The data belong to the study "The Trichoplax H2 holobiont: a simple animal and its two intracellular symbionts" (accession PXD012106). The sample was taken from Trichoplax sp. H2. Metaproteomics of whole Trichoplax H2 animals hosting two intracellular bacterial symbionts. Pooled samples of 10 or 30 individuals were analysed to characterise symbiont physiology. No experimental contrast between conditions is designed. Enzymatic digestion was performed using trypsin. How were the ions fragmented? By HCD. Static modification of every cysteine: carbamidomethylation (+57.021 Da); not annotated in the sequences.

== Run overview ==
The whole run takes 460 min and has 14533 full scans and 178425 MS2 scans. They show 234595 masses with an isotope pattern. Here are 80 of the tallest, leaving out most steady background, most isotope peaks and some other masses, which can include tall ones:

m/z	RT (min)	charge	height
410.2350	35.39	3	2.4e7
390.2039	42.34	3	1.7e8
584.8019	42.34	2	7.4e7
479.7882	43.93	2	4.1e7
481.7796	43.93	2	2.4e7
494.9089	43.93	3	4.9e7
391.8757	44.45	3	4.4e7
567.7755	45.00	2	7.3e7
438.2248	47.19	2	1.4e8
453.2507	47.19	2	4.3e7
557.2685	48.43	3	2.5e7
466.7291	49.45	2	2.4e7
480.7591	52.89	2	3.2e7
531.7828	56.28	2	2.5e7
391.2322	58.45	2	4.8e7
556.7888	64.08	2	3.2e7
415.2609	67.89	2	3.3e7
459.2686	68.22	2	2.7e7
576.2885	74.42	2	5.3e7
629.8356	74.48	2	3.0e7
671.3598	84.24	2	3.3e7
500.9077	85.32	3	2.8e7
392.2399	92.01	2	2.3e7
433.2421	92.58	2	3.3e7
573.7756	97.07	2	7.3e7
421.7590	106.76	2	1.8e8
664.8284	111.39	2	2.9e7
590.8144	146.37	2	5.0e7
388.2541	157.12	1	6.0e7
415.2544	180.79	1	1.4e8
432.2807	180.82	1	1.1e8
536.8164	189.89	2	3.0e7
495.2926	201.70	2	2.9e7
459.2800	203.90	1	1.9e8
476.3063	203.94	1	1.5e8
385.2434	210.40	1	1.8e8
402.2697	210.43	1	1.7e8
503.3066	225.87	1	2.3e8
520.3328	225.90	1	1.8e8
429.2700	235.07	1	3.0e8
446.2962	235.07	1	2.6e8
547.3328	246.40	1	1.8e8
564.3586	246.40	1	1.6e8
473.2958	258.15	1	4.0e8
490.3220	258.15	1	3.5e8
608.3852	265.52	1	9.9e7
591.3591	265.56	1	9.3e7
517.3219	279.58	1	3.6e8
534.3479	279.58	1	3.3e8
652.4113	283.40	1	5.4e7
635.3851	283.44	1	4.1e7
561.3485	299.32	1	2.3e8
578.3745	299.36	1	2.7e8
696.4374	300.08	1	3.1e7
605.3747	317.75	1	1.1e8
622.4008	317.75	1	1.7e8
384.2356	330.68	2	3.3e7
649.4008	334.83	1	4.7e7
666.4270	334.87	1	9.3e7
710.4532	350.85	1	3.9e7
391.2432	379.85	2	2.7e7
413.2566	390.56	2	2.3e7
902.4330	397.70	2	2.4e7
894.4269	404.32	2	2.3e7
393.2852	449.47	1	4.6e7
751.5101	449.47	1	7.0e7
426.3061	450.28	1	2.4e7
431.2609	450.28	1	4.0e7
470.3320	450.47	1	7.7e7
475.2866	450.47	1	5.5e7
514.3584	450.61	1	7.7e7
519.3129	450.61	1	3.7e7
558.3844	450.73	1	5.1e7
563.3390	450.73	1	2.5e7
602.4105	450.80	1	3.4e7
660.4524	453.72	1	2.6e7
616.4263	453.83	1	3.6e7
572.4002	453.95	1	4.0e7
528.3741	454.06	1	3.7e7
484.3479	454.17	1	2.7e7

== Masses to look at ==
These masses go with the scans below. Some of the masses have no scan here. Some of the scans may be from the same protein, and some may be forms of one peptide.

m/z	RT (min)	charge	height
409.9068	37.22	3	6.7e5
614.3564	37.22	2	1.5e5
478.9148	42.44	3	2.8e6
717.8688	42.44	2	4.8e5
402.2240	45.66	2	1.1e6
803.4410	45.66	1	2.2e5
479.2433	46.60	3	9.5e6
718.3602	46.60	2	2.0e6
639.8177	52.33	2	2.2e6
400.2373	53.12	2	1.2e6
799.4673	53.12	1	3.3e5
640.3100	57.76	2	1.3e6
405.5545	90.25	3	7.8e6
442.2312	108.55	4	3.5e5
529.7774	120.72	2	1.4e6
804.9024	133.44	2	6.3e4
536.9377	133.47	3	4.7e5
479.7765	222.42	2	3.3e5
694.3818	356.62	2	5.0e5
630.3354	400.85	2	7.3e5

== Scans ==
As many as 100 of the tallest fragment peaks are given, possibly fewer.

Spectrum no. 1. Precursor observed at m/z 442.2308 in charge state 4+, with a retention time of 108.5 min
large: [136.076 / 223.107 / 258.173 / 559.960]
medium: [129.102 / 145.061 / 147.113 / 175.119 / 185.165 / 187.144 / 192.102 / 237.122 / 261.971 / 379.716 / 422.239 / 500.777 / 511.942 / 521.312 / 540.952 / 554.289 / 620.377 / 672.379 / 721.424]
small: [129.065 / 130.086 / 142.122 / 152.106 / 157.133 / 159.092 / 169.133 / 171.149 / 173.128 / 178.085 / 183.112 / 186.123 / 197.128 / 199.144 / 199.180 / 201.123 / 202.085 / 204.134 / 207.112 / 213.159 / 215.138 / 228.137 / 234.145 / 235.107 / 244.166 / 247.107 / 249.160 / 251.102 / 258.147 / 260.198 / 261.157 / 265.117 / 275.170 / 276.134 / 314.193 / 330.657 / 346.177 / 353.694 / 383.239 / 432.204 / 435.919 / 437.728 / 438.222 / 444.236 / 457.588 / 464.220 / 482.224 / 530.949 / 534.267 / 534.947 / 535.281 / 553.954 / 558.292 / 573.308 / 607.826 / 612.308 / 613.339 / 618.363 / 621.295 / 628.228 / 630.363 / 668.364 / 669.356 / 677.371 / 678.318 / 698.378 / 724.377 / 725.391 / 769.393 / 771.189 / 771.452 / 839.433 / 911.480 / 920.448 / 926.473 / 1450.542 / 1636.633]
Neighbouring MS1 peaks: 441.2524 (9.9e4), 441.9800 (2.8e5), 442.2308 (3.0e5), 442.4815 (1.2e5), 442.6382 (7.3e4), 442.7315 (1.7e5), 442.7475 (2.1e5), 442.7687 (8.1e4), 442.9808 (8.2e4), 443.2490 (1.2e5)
Peaks accounted for: 136.076 -> immonium Y; 145.061 -> b2; 175.119 -> y1; 223.107 -> int SY-CO; 251.102 -> int SY; 258.173 -> y4 2+; 276.134 -> b5 2+; 314.193 -> y2-NH3; 379.716 -> y6 2+; 437.728 -> precursor-NH3 4+; 444.236 -> y7 2+; 457.588 -> y11 3+; 464.220 -> int GSYR; 500.777 -> y8 2+; 511.942 -> y12 3+; 534.267 -> int YRVD; 540.952 -> y13 3+; 558.292 -> y9 2+; 559.960 -> y14 3+; 607.826 -> y10 2+; 613.339 -> y5-NH3; 630.363 -> y5; 677.371 -> y11-NH3 2+; 839.433 -> y14 2+
Interpretation: SGSYRVDLEQDAIRR as its M+1 isotope (firm, 99%)

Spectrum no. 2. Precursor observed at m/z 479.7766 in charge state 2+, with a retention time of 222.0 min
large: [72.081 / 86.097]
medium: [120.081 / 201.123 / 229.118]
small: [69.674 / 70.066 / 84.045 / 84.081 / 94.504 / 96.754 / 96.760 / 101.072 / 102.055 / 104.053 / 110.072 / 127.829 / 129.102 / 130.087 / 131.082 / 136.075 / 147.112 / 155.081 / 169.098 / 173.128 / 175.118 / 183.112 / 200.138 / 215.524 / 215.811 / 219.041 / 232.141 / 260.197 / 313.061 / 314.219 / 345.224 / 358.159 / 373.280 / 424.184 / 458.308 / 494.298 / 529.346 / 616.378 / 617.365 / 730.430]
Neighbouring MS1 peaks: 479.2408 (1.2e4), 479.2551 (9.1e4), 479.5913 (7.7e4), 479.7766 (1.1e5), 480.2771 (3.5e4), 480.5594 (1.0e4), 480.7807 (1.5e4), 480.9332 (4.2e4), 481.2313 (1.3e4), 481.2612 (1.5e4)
Peaks accounted for: 84.045 -> immonium E-H2O; 84.081 -> immonium K-NH3; 86.097 -> immonium L/I; 102.055 -> immonium E; 129.102 -> y1-H2O; 130.087 -> y1-NH3; 147.112 -> y1; 201.123 -> a2; 229.118 -> b2; 260.197 -> y2; 358.159 -> b3; 373.280 -> y3; 730.430 -> y6
Interpretation: DIEDIIIK (fair, 65%); or other (speculative, 35%)

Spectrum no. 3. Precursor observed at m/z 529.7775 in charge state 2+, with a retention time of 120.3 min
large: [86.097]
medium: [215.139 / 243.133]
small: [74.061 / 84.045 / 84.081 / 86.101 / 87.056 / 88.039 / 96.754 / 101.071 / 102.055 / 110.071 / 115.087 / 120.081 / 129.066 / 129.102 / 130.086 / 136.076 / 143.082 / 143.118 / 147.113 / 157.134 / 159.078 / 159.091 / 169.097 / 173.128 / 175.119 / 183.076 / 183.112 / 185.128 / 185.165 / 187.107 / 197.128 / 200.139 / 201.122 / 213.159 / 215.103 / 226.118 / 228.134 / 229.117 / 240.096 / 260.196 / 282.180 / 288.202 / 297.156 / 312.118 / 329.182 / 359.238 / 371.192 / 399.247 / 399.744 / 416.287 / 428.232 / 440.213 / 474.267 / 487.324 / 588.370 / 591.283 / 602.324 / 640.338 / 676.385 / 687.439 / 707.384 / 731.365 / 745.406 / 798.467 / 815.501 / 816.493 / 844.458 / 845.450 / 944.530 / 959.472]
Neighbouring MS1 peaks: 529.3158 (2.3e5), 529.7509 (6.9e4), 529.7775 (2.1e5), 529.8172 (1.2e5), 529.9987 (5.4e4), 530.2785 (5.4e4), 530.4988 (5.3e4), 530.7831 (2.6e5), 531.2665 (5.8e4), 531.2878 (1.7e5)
Peaks accounted for: 84.045 -> immonium E-H2O; 86.097 -> immonium L/I; 88.039 -> immonium D; 101.071 -> immonium Q; 102.055 -> immonium E; 175.119 -> y1; 187.107 -> a2; 215.103 -> b2; 288.202 -> y2; 359.238 -> y3; 474.267 -> y4; 602.324 -> y5; 731.365 -> y6; 844.458 -> y7; 959.472 -> y8
Interpretation: VDLEQDAIR (firm, 99%)
Another precursor seems to contribute: IEQVTAGVIK/2 at m/z 529.32, with 147.113 -> y1; 243.133 -> b2; 260.196 -> y2; 371.192 -> b3; 416.287 -> y4; 487.324 -> y5; 588.370 -> y6; 687.439 -> y7; 815.501 -> y8

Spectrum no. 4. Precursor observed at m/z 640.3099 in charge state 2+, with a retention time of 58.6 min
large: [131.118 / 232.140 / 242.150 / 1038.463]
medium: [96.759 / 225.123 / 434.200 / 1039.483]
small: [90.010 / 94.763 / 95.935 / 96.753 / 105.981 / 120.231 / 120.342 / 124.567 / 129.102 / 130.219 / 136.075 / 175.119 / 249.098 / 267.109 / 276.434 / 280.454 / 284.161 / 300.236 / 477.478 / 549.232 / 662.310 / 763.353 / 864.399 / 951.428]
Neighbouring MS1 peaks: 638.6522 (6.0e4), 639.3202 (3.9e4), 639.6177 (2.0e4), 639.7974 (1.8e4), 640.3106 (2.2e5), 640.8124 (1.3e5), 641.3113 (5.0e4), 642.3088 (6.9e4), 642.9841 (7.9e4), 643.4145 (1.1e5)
Peaks accounted for: 175.119 -> y1; 225.123 -> b2-NH3; 232.140 -> y2; 242.150 -> b2; 434.200 -> y4; 549.232 -> y5; 662.310 -> y6; 763.353 -> y7; 864.399 -> y8; 951.428 -> y9; 1038.463 -> y10
Interpretation: LQSSTTIDSN(deam)GR (firm, 99%)

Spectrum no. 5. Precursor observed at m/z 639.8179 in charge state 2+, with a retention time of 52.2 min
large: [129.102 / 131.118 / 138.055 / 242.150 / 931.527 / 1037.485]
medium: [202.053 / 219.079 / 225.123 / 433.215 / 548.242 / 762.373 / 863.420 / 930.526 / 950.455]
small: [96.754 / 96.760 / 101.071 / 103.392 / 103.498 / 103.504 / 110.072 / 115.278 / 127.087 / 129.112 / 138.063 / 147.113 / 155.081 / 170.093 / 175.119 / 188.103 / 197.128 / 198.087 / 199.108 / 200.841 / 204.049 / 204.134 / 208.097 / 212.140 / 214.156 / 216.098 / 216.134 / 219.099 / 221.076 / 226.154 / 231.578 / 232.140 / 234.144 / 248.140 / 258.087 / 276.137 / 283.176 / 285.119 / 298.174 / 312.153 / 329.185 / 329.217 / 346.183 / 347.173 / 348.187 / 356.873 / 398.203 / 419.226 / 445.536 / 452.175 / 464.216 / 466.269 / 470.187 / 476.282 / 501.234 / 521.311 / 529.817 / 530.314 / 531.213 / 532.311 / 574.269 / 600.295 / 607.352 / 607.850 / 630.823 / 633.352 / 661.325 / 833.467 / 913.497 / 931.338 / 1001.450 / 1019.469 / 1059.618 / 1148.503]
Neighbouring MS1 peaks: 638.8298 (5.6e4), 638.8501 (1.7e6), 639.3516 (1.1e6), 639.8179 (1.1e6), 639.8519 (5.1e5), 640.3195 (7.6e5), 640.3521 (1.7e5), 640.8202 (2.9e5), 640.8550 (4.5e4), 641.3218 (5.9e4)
Compared with scan 4, this peptide measures about 0.98 Da lighter. Shared peaks include scan 4's b2, y1 and y2. Moved by the same mass: that scan's y4 to 433.215, y5 to 548.242, y6 to 661.325, y7 to 762.373, y8 to 863.420.
Peaks accounted for: 101.071 -> immonium Q; 129.112 -> immonium R; 175.119 -> y1; 214.156 -> a2; 225.123 -> b2-NH3; 232.140 -> y2; 242.150 -> b2; 312.153 -> b3-NH3; 329.185 -> b3; 346.183 -> y3; 398.203 -> b4-H2O; 433.215 -> y4; 531.213 -> y5-NH3; 548.242 -> y5; 574.269 -> y11-H2O 2+; 600.295 -> b6-H2O; 661.325 -> y6; 762.373 -> y7; 863.420 -> y8; 950.455 -> y9; 1019.469 -> y10-H2O; 1037.485 -> y10
Interpretation: LQSSTTIDSNGR (firm, 99%)
Another precursor seems to contribute: AM(ox)KPTVTIAGGSK/2 at m/z 638.85, with 147.113 -> y1; 219.079 -> b2; 234.144 -> y2; 347.173 -> b3; 348.187 -> y4; 419.226 -> y5; 532.311 -> y6; 633.352 -> y7; 833.467 -> y9; 930.526 -> y10

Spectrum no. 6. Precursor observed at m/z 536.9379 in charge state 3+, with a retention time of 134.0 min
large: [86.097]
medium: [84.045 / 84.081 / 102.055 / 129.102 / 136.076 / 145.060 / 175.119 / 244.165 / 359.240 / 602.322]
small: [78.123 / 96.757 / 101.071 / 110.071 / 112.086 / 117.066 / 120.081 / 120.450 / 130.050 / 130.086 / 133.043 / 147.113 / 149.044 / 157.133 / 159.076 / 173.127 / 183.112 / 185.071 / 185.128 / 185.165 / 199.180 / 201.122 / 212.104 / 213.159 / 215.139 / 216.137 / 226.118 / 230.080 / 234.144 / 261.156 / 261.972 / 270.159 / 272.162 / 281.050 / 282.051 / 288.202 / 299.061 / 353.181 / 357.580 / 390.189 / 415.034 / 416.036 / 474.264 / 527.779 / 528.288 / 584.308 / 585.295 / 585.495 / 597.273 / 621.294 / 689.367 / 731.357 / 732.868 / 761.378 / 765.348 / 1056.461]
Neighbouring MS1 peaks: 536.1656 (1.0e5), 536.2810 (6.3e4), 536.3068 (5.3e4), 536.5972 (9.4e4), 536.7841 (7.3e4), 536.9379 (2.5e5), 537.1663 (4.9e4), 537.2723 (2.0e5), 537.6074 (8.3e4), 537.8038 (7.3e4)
Relative to scan 3, this peptide measures about 550.25 Da heavier. Recurring here: that scan's y1, y2, y3, y4, y5 and y6. Shifted by that mass: scan 3's b2 to 765.348 (b7 here).
Peaks accounted for: 84.045 -> immonium E-H2O; 86.097 -> immonium L/I; 101.071 -> immonium Q; 102.055 -> immonium E; 112.086 -> immonium R-NH3; 117.066 -> a2; 136.076 -> immonium Y; 145.060 -> b2; 157.133 -> int AI-CO; 175.119 -> y1; 185.128 -> int AI; 288.202 -> y2; 359.240 -> y3; 474.264 -> y4; 584.308 -> y5-H2O; 585.295 -> y5-NH3; 602.322 -> y5; 689.367 -> y11 2+; 731.357 -> y6; 732.868 -> y12 2+; 761.378 -> y13 2+; 765.348 -> b7
Interpretation: SGSYRVDLEQDAIR (firm, 99%)

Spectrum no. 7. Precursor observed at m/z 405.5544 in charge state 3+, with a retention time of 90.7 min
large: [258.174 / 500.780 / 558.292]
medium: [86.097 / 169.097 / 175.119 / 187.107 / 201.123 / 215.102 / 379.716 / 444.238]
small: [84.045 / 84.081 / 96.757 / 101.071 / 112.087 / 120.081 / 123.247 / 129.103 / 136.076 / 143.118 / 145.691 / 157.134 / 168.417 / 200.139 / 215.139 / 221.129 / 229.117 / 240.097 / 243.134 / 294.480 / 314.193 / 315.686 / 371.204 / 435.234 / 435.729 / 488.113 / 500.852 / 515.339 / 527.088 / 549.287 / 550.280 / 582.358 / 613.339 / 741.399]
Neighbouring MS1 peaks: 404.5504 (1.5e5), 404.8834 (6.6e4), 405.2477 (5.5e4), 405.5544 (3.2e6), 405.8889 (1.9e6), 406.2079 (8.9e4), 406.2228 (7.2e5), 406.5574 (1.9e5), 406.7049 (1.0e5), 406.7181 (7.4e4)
Against scan 3, this peptide measures about 156.10 Da heavier. The peaks in common include that scan's b2 and y1. Moved by the same mass: scan 3's y3 to 515.339 (y4 here).
Peaks accounted for: 84.045 -> immonium E-H2O; 86.097 -> immonium L/I; 101.071 -> immonium Q; 112.087 -> immonium R-NH3; 175.119 -> y1; 187.107 -> a2; 201.123 -> int DL-CO; 215.102 -> b2; 215.139 -> int LE-CO; 229.117 -> int DL; 243.134 -> int LE; 258.174 -> y4 2+; 314.193 -> y2-NH3; 315.686 -> y5 2+; 371.204 -> y6-NH3 2+; 379.716 -> y6 2+; 435.234 -> y7-H2O 2+; 444.238 -> y7 2+; 500.780 -> y8 2+; 515.339 -> y4; 549.287 -> y9-H2O 2+; 558.292 -> y9 2+; 613.339 -> y5-NH3; 741.399 -> y6-NH3
Interpretation: VDLEQDAIRR (firm, 99%)

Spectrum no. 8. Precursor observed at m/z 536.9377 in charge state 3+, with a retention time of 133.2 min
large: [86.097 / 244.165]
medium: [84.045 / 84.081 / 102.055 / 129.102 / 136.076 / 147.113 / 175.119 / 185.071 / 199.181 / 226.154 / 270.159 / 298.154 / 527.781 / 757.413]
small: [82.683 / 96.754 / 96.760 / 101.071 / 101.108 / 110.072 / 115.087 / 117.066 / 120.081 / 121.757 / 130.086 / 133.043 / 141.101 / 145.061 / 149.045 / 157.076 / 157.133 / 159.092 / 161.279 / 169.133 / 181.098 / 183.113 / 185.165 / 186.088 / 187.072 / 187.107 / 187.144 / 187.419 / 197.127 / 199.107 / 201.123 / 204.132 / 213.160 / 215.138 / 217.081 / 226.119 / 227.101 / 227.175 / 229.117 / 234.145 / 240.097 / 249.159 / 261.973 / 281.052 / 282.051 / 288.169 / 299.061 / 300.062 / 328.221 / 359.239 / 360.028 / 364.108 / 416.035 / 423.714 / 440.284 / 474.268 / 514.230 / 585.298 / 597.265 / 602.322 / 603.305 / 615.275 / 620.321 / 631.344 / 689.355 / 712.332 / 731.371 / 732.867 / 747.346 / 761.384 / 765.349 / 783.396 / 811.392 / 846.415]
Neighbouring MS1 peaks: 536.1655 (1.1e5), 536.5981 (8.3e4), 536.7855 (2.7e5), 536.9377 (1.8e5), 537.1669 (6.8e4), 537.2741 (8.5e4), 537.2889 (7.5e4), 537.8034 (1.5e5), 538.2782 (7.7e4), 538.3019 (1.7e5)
The same precursor as scan 6. Shared peaks include scan 6's y1, y3, y4, y5, y6, y11 2+, y12 2+ and y13 2+.
Peaks accounted for: 84.045 -> immonium E-H2O; 86.097 -> immonium L/I; 101.071 -> immonium Q; 102.055 -> immonium E; 117.066 -> a2; 136.076 -> immonium Y; 145.061 -> b2; 175.119 -> y1; 359.239 -> y3; 474.268 -> y4; 585.298 -> y5-NH3; 602.322 -> y5; 689.355 -> y11 2+; 731.371 -> y6; 732.867 -> y12 2+; 747.346 -> b7-H2O; 761.384 -> y13 2+; 765.349 -> b7
Interpretation: SGSYRVDLEQDAIR (firm, 99%)

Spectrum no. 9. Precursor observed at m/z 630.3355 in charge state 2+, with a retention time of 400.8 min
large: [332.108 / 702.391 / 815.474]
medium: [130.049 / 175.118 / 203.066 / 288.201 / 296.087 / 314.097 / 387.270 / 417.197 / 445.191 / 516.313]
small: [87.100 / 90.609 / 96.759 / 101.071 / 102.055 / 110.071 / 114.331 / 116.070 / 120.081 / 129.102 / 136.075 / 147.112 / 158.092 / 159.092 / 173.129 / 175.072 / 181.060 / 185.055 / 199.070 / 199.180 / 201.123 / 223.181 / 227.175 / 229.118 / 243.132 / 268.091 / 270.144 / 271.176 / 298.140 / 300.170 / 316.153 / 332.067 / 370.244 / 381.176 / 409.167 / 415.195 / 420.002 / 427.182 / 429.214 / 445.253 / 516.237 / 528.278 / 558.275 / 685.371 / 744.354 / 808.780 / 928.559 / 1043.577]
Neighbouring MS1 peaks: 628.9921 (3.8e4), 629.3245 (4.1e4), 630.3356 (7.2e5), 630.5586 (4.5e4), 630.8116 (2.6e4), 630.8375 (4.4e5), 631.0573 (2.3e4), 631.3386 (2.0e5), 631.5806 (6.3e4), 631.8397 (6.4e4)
Peaks accounted for: 102.055 -> a1; 130.049 -> b1; 158.092 -> y1-NH3; 159.092 -> immonium W; 175.072 -> int SD-CO; 175.118 -> y1; 185.055 -> int SD-H2O; 199.070 -> b2-H2O; 199.180 -> int LL-CO; 201.123 -> int DL-CO; 203.066 -> int SD; 227.175 -> int LL; 229.118 -> int DL; 271.176 -> y2-NH3; 288.201 -> y2; 300.170 -> int LW; 314.097 -> b3-H2O; 332.108 -> b3; 370.244 -> y3-NH3; 387.270 -> y3; 415.195 -> int WEV; 417.197 -> a4; 427.182 -> b4-H2O; 429.214 -> int LWE; 445.191 -> b4; 516.313 -> y4; 528.278 -> int DLLW; 558.275 -> b5; 685.371 -> y5-NH3; 702.391 -> y5; 744.354 -> b6; 815.474 -> y6; 928.559 -> y7; 1043.577 -> y8
Interpretation: (ac)-SSDLLWEVLR (firm, 99%)

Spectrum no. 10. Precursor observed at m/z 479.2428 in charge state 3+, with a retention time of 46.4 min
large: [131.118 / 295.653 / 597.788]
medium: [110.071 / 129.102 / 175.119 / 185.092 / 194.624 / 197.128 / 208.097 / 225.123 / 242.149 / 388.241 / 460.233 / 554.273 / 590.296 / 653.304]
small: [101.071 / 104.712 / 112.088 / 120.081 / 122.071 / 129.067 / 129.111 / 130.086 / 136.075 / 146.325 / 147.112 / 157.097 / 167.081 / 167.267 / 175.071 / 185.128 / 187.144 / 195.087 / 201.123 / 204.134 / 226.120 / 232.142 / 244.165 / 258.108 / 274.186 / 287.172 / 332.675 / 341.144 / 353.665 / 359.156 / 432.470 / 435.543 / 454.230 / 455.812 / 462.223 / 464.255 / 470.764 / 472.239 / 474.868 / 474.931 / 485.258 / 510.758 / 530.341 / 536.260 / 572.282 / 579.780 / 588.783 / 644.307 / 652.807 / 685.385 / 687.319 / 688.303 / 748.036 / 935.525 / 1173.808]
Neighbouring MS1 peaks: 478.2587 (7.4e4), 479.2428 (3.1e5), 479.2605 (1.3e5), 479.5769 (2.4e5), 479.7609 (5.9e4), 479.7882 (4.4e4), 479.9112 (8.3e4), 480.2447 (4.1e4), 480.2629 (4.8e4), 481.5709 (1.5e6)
Compared with scan 4, the neutral mass is about 156.10 Da heavier. Recurring here: that scan's b2 and y1. Moved by the same mass: scan 4's y2 to 388.241 (y3 here), y4 to 590.296 (y5 here).
Peaks accounted for: 101.071 -> immonium Q; 112.088 -> immonium R-NH3; 175.071 -> int SS; 175.119 -> y1; 194.624 -> y3 2+; 225.123 -> b2-NH3; 242.149 -> b2; 295.653 -> y5 2+; 388.241 -> y3; 460.233 -> y8 2+; 485.258 -> y4-H2O; 510.758 -> y9 2+; 554.273 -> y10 2+; 588.783 -> y11-H2O 2+; 590.296 -> y5; 597.788 -> y11 2+; 652.807 -> y12-H2O 2+; 653.304 -> y12-NH3 2+; 687.319 -> y6-H2O; 688.303 -> y6-NH3
Interpretation: LQSSTTIDSN(deam)GRR (firm, 99%)

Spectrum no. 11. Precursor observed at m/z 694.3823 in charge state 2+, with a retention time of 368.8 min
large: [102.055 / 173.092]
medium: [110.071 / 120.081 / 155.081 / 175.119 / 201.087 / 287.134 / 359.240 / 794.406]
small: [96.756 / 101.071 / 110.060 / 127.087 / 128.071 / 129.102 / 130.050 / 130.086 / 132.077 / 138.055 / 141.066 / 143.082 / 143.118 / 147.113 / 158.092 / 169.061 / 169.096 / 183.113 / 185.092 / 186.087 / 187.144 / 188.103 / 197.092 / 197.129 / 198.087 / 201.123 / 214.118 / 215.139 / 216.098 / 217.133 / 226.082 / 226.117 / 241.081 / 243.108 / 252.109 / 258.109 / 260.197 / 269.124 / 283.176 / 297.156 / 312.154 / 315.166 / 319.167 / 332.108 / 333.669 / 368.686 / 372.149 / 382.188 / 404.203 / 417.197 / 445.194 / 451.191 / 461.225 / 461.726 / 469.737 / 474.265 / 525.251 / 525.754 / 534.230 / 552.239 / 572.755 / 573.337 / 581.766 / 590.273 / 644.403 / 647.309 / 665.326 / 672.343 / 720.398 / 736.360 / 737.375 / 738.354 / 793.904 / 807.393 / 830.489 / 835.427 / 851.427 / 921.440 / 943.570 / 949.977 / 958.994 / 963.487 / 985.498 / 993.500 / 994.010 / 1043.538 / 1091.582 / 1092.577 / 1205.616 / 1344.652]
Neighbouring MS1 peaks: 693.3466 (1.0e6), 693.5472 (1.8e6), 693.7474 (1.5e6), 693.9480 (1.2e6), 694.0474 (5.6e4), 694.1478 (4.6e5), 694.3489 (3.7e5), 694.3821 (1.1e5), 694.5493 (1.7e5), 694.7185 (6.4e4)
Relative to scan 9, the neutral mass is about 128.09 Da heavier. The peaks in common include that scan's b1, b3 and b4. Shifted by that mass: scan 9's y4 to 644.403 (y5 here), y5 to 830.489 (y6 here), y6 to 943.570 (y7 here).
Peaks accounted for: 102.055 -> a1; 129.102 -> y1-H2O; 130.050 -> b1; 130.086 -> y1-NH3; 147.113 -> y1; 332.108 -> b3; 417.197 -> a4; 445.194 -> b4; 644.403 -> y5; 830.489 -> y6; 943.570 -> y7
Interpretation: (ac)-SSDLLWEVLRK (good, 90%)
Another precursor seems to contribute: AEPSEHTIAANQEVANTLPFHNKQDFVDALR/5 at m/z 693.35, with 175.119 -> y1; 201.087 -> b2; 359.240 -> y3; 474.265 -> y4; 573.337 -> y5; 720.398 -> y6; 835.427 -> y7; 963.487 -> y8; 1091.582 -> y9

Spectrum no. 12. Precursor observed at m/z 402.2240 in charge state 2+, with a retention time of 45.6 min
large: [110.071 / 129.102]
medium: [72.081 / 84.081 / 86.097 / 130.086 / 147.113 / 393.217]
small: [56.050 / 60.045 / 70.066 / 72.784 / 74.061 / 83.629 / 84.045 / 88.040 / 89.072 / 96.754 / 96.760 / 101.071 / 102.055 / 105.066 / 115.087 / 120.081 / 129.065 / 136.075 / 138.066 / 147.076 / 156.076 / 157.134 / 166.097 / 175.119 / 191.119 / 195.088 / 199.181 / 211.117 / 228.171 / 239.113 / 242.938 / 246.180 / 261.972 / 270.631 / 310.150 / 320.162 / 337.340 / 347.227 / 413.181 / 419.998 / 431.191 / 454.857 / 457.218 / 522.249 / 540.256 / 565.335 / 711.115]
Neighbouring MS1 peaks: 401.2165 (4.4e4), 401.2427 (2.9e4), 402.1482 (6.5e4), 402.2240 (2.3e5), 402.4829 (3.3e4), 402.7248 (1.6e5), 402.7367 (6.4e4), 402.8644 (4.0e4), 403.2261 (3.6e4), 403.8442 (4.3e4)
Peaks accounted for: 72.081 -> immonium V; 74.061 -> immonium T; 84.081 -> immonium K-NH3; 110.071 -> immonium H; 120.081 -> immonium F; 129.102 -> y1-H2O; 130.086 -> y1-NH3; 147.113 -> y1; 211.117 -> a2; 228.171 -> y2-H2O; 239.113 -> b2; 246.180 -> y2; 270.631 -> b5-H2O 2+; 310.150 -> b3; 320.162 -> b6-H2O 2+; 347.227 -> y3; 393.217 -> precursor-H2O 2+; 457.218 -> b4; 540.256 -> b5-H2O; 565.335 -> y5
Interpretation: HTAFTVK (firm, 99%)

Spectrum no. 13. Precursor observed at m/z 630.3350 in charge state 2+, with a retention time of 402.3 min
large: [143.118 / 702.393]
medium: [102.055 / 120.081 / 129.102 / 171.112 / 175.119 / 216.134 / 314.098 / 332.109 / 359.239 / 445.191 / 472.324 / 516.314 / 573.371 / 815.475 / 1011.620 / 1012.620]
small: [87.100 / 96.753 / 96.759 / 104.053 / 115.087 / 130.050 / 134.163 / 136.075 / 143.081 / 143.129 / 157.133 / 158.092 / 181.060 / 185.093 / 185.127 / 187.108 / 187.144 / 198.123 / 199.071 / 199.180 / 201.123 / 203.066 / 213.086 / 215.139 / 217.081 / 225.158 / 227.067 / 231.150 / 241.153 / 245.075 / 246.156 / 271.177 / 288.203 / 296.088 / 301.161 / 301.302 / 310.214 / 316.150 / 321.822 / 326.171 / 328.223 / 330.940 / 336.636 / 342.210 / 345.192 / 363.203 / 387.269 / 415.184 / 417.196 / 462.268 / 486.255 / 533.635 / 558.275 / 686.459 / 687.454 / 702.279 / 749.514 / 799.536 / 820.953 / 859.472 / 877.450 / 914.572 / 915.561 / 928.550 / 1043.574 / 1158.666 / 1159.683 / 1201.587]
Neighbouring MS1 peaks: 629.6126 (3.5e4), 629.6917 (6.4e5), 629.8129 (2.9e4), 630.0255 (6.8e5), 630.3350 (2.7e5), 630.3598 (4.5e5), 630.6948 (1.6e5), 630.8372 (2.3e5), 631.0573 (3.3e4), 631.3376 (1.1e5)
Same precursor as scan 9, but 2 min later. Recurring here: that scan's y1, y2, y3, y4, y5, y6, y7 and y8.
Peaks accounted for: 102.055 -> a1; 130.050 -> b1; 158.092 -> y1-NH3; 175.119 -> y1; 199.071 -> b2-H2O; 217.081 -> b2; 271.177 -> y2-NH3; 288.203 -> y2; 314.098 -> b3-H2O; 316.150 -> int SDL; 332.109 -> b3; 387.269 -> y3; 417.196 -> a4; 445.191 -> b4; 516.314 -> y4; 558.275 -> b5; 702.393 -> y5; 815.475 -> y6; 928.550 -> y7; 1043.574 -> y8
Interpretation: (ac)-SSDLLWEVLR (firm, 99%)

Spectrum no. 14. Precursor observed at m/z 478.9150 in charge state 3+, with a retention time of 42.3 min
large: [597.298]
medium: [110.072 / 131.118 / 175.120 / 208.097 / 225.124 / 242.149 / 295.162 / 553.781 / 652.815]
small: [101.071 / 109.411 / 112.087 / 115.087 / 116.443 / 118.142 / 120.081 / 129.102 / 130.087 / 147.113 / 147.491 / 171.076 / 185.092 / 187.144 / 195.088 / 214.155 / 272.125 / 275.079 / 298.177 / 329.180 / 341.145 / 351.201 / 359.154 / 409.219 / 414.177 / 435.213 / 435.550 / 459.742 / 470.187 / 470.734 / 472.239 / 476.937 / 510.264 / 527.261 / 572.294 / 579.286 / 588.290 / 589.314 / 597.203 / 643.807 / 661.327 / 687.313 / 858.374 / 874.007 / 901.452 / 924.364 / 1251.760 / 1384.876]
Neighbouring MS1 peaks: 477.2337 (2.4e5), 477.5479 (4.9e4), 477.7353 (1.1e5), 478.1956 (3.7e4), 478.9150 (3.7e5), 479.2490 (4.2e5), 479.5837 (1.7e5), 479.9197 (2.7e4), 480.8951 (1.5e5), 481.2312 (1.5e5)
Compared with scan 10, this peptide measures about 0.98 Da lighter. The peaks in common include scan 10's b2 and y1. Shifted by that mass, divided by the ion's charge: scan 10's y5 to 589.314, y5 2+ to 295.162, y8 2+ to 459.742, y9 2+ to 510.264, y10 2+ to 553.781.
Peaks accounted for: 101.071 -> immonium Q; 112.087 -> immonium R-NH3; 175.120 -> y1; 214.155 -> a2; 225.124 -> b2-NH3; 242.149 -> b2; 295.162 -> y5 2+; 329.180 -> b3; 409.219 -> y7 2+; 459.742 -> y8 2+; 510.264 -> y9 2+; 553.781 -> y10 2+; 572.294 -> y5-NH3; 588.290 -> y11-H2O 2+; 589.314 -> y5; 597.298 -> y11 2+; 652.815 -> y12-NH3 2+; 661.327 -> y12 2+; 687.313 -> y6-NH3; 901.452 -> y8-NH3
Interpretation: LQSSTTIDSNGRR (firm, 99%)

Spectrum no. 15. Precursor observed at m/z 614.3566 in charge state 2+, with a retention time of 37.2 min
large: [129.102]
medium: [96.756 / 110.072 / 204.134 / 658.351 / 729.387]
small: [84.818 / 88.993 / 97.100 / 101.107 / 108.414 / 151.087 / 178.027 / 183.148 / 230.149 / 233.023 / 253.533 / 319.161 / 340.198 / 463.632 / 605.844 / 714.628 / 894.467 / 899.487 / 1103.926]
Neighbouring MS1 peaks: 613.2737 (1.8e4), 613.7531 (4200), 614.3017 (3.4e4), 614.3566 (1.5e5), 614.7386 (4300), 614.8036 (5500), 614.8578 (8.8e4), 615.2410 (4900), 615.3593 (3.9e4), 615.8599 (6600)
Peaks accounted for: 101.107 -> a1; 129.102 -> y1-H2O; 204.134 -> y2; 230.149 -> b2; 319.161 -> y3; 340.198 -> int PNK; 605.844 -> precursor-NH3 2+; 658.351 -> y6; 729.387 -> y7; 899.487 -> y9
Interpretation: KTVGIAPNKDGK (firm, 99%)

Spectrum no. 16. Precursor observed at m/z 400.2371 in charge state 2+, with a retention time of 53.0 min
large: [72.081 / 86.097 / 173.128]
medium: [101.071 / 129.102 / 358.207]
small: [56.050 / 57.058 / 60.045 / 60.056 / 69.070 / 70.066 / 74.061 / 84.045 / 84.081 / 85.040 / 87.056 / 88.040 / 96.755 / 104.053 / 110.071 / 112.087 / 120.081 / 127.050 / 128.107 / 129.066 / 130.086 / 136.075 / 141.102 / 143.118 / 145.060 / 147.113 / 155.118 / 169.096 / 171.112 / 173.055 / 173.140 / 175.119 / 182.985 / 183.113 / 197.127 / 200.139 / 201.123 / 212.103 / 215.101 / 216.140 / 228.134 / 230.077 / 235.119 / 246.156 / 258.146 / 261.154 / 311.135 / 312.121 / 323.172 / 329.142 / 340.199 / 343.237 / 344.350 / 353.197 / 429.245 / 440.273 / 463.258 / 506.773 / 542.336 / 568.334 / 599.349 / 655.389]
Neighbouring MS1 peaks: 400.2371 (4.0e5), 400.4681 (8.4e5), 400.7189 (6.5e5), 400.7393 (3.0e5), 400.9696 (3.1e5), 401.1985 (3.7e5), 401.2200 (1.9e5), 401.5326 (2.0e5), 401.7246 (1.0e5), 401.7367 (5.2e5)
Peaks accounted for: 70.066 -> immonium P; 72.081 -> immonium V; 74.061 -> a1; 84.081 -> immonium K-NH3; 86.097 -> immonium L/I; 87.056 -> immonium N; 129.102 -> y1-H2O; 130.086 -> y1-NH3; 141.102 -> int AP-CO; 143.118 -> int GI-CO; 147.113 -> y1; 169.096 -> int AP; 171.112 -> int GI; 173.128 -> a2; 183.113 -> b2-H2O; 201.123 -> b2; 212.103 -> int PN; 258.146 -> b3; 261.154 -> y2; 340.199 -> y3-H2O; 358.207 -> y3; 429.245 -> y4; 599.349 -> y6
Interpretation: TVGIAPNK (firm, 99%)

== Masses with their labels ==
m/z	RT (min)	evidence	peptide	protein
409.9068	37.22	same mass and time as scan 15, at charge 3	KTVGIAPNKDGK	Large ribosomal subunit protein eL28 (B3RP55)
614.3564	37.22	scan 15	KTVGIAPNKDGK	Large ribosomal subunit protein eL28 (B3RP55)
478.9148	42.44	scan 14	LQSSTTIDSNGRR	Large ribosomal subunit protein eL28 (B3RP55)
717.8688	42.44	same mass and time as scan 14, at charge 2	LQSSTTIDSNGRR	Large ribosomal subunit protein eL28 (B3RP55)
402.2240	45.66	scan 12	HTAFTVK	Large ribosomal subunit protein eL28 (B3RP55)
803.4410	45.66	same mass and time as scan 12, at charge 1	HTAFTVK	Large ribosomal subunit protein eL28 (B3RP55)
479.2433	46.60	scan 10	LQSSTTIDSN(deam)GRR	Large ribosomal subunit protein eL28 (B3RP55)
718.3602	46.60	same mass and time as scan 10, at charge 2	LQSSTTIDSN(deam)GRR	Large ribosomal subunit protein eL28 (B3RP55)
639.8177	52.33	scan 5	LQSSTTIDSNGR	Large ribosomal subunit protein eL28 (B3RP55)
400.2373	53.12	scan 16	TVGIAPNK	Large ribosomal subunit protein eL28 (B3RP55)
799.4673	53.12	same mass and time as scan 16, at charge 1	TVGIAPNK	Large ribosomal subunit protein eL28 (B3RP55)
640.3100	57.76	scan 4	LQSSTTIDSN(deam)GR	Large ribosomal subunit protein eL28 (B3RP55)
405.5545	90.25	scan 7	VDLEQDAIRR	Large ribosomal subunit protein eL28 (B3RP55)
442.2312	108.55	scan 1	SGSYRVDLEQDAIRR as its M+1 isotope	Large ribosomal subunit protein eL28 (B3RP55)
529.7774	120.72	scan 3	VDLEQDAIR	Large ribosomal subunit protein eL28 (B3RP55)
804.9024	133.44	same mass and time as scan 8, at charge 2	SGSYRVDLEQDAIR	Large ribosomal subunit protein eL28 (B3RP55)
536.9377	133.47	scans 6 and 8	SGSYRVDLEQDAIR	Large ribosomal subunit protein eL28 (B3RP55)
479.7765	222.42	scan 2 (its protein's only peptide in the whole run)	DIEDIIIK (uncertain)	Uncharacterized protein (B3RSJ3), if the peptide is right (rests on one peptide)
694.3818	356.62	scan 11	(ac)-SSDLLWEVLRK	Large ribosomal subunit protein eL28 (B3RP55)
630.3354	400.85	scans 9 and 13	(ac)-SSDLLWEVLR	Large ribosomal subunit protein eL28 (B3RP55)

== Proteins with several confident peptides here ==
- Scans 1, 3, 4, 5, 6, 7, 8, 9, 10, 11, 12, 13, 14, 15 and 16: 11 peptides of Large ribosomal subunit protein eL28 (TRIADDRAFT_63092, B3RP55, Trichoplax adhaerens). These scans cover residues 2-19, 47-58, 76-88 and 99-113 of its 140 residues.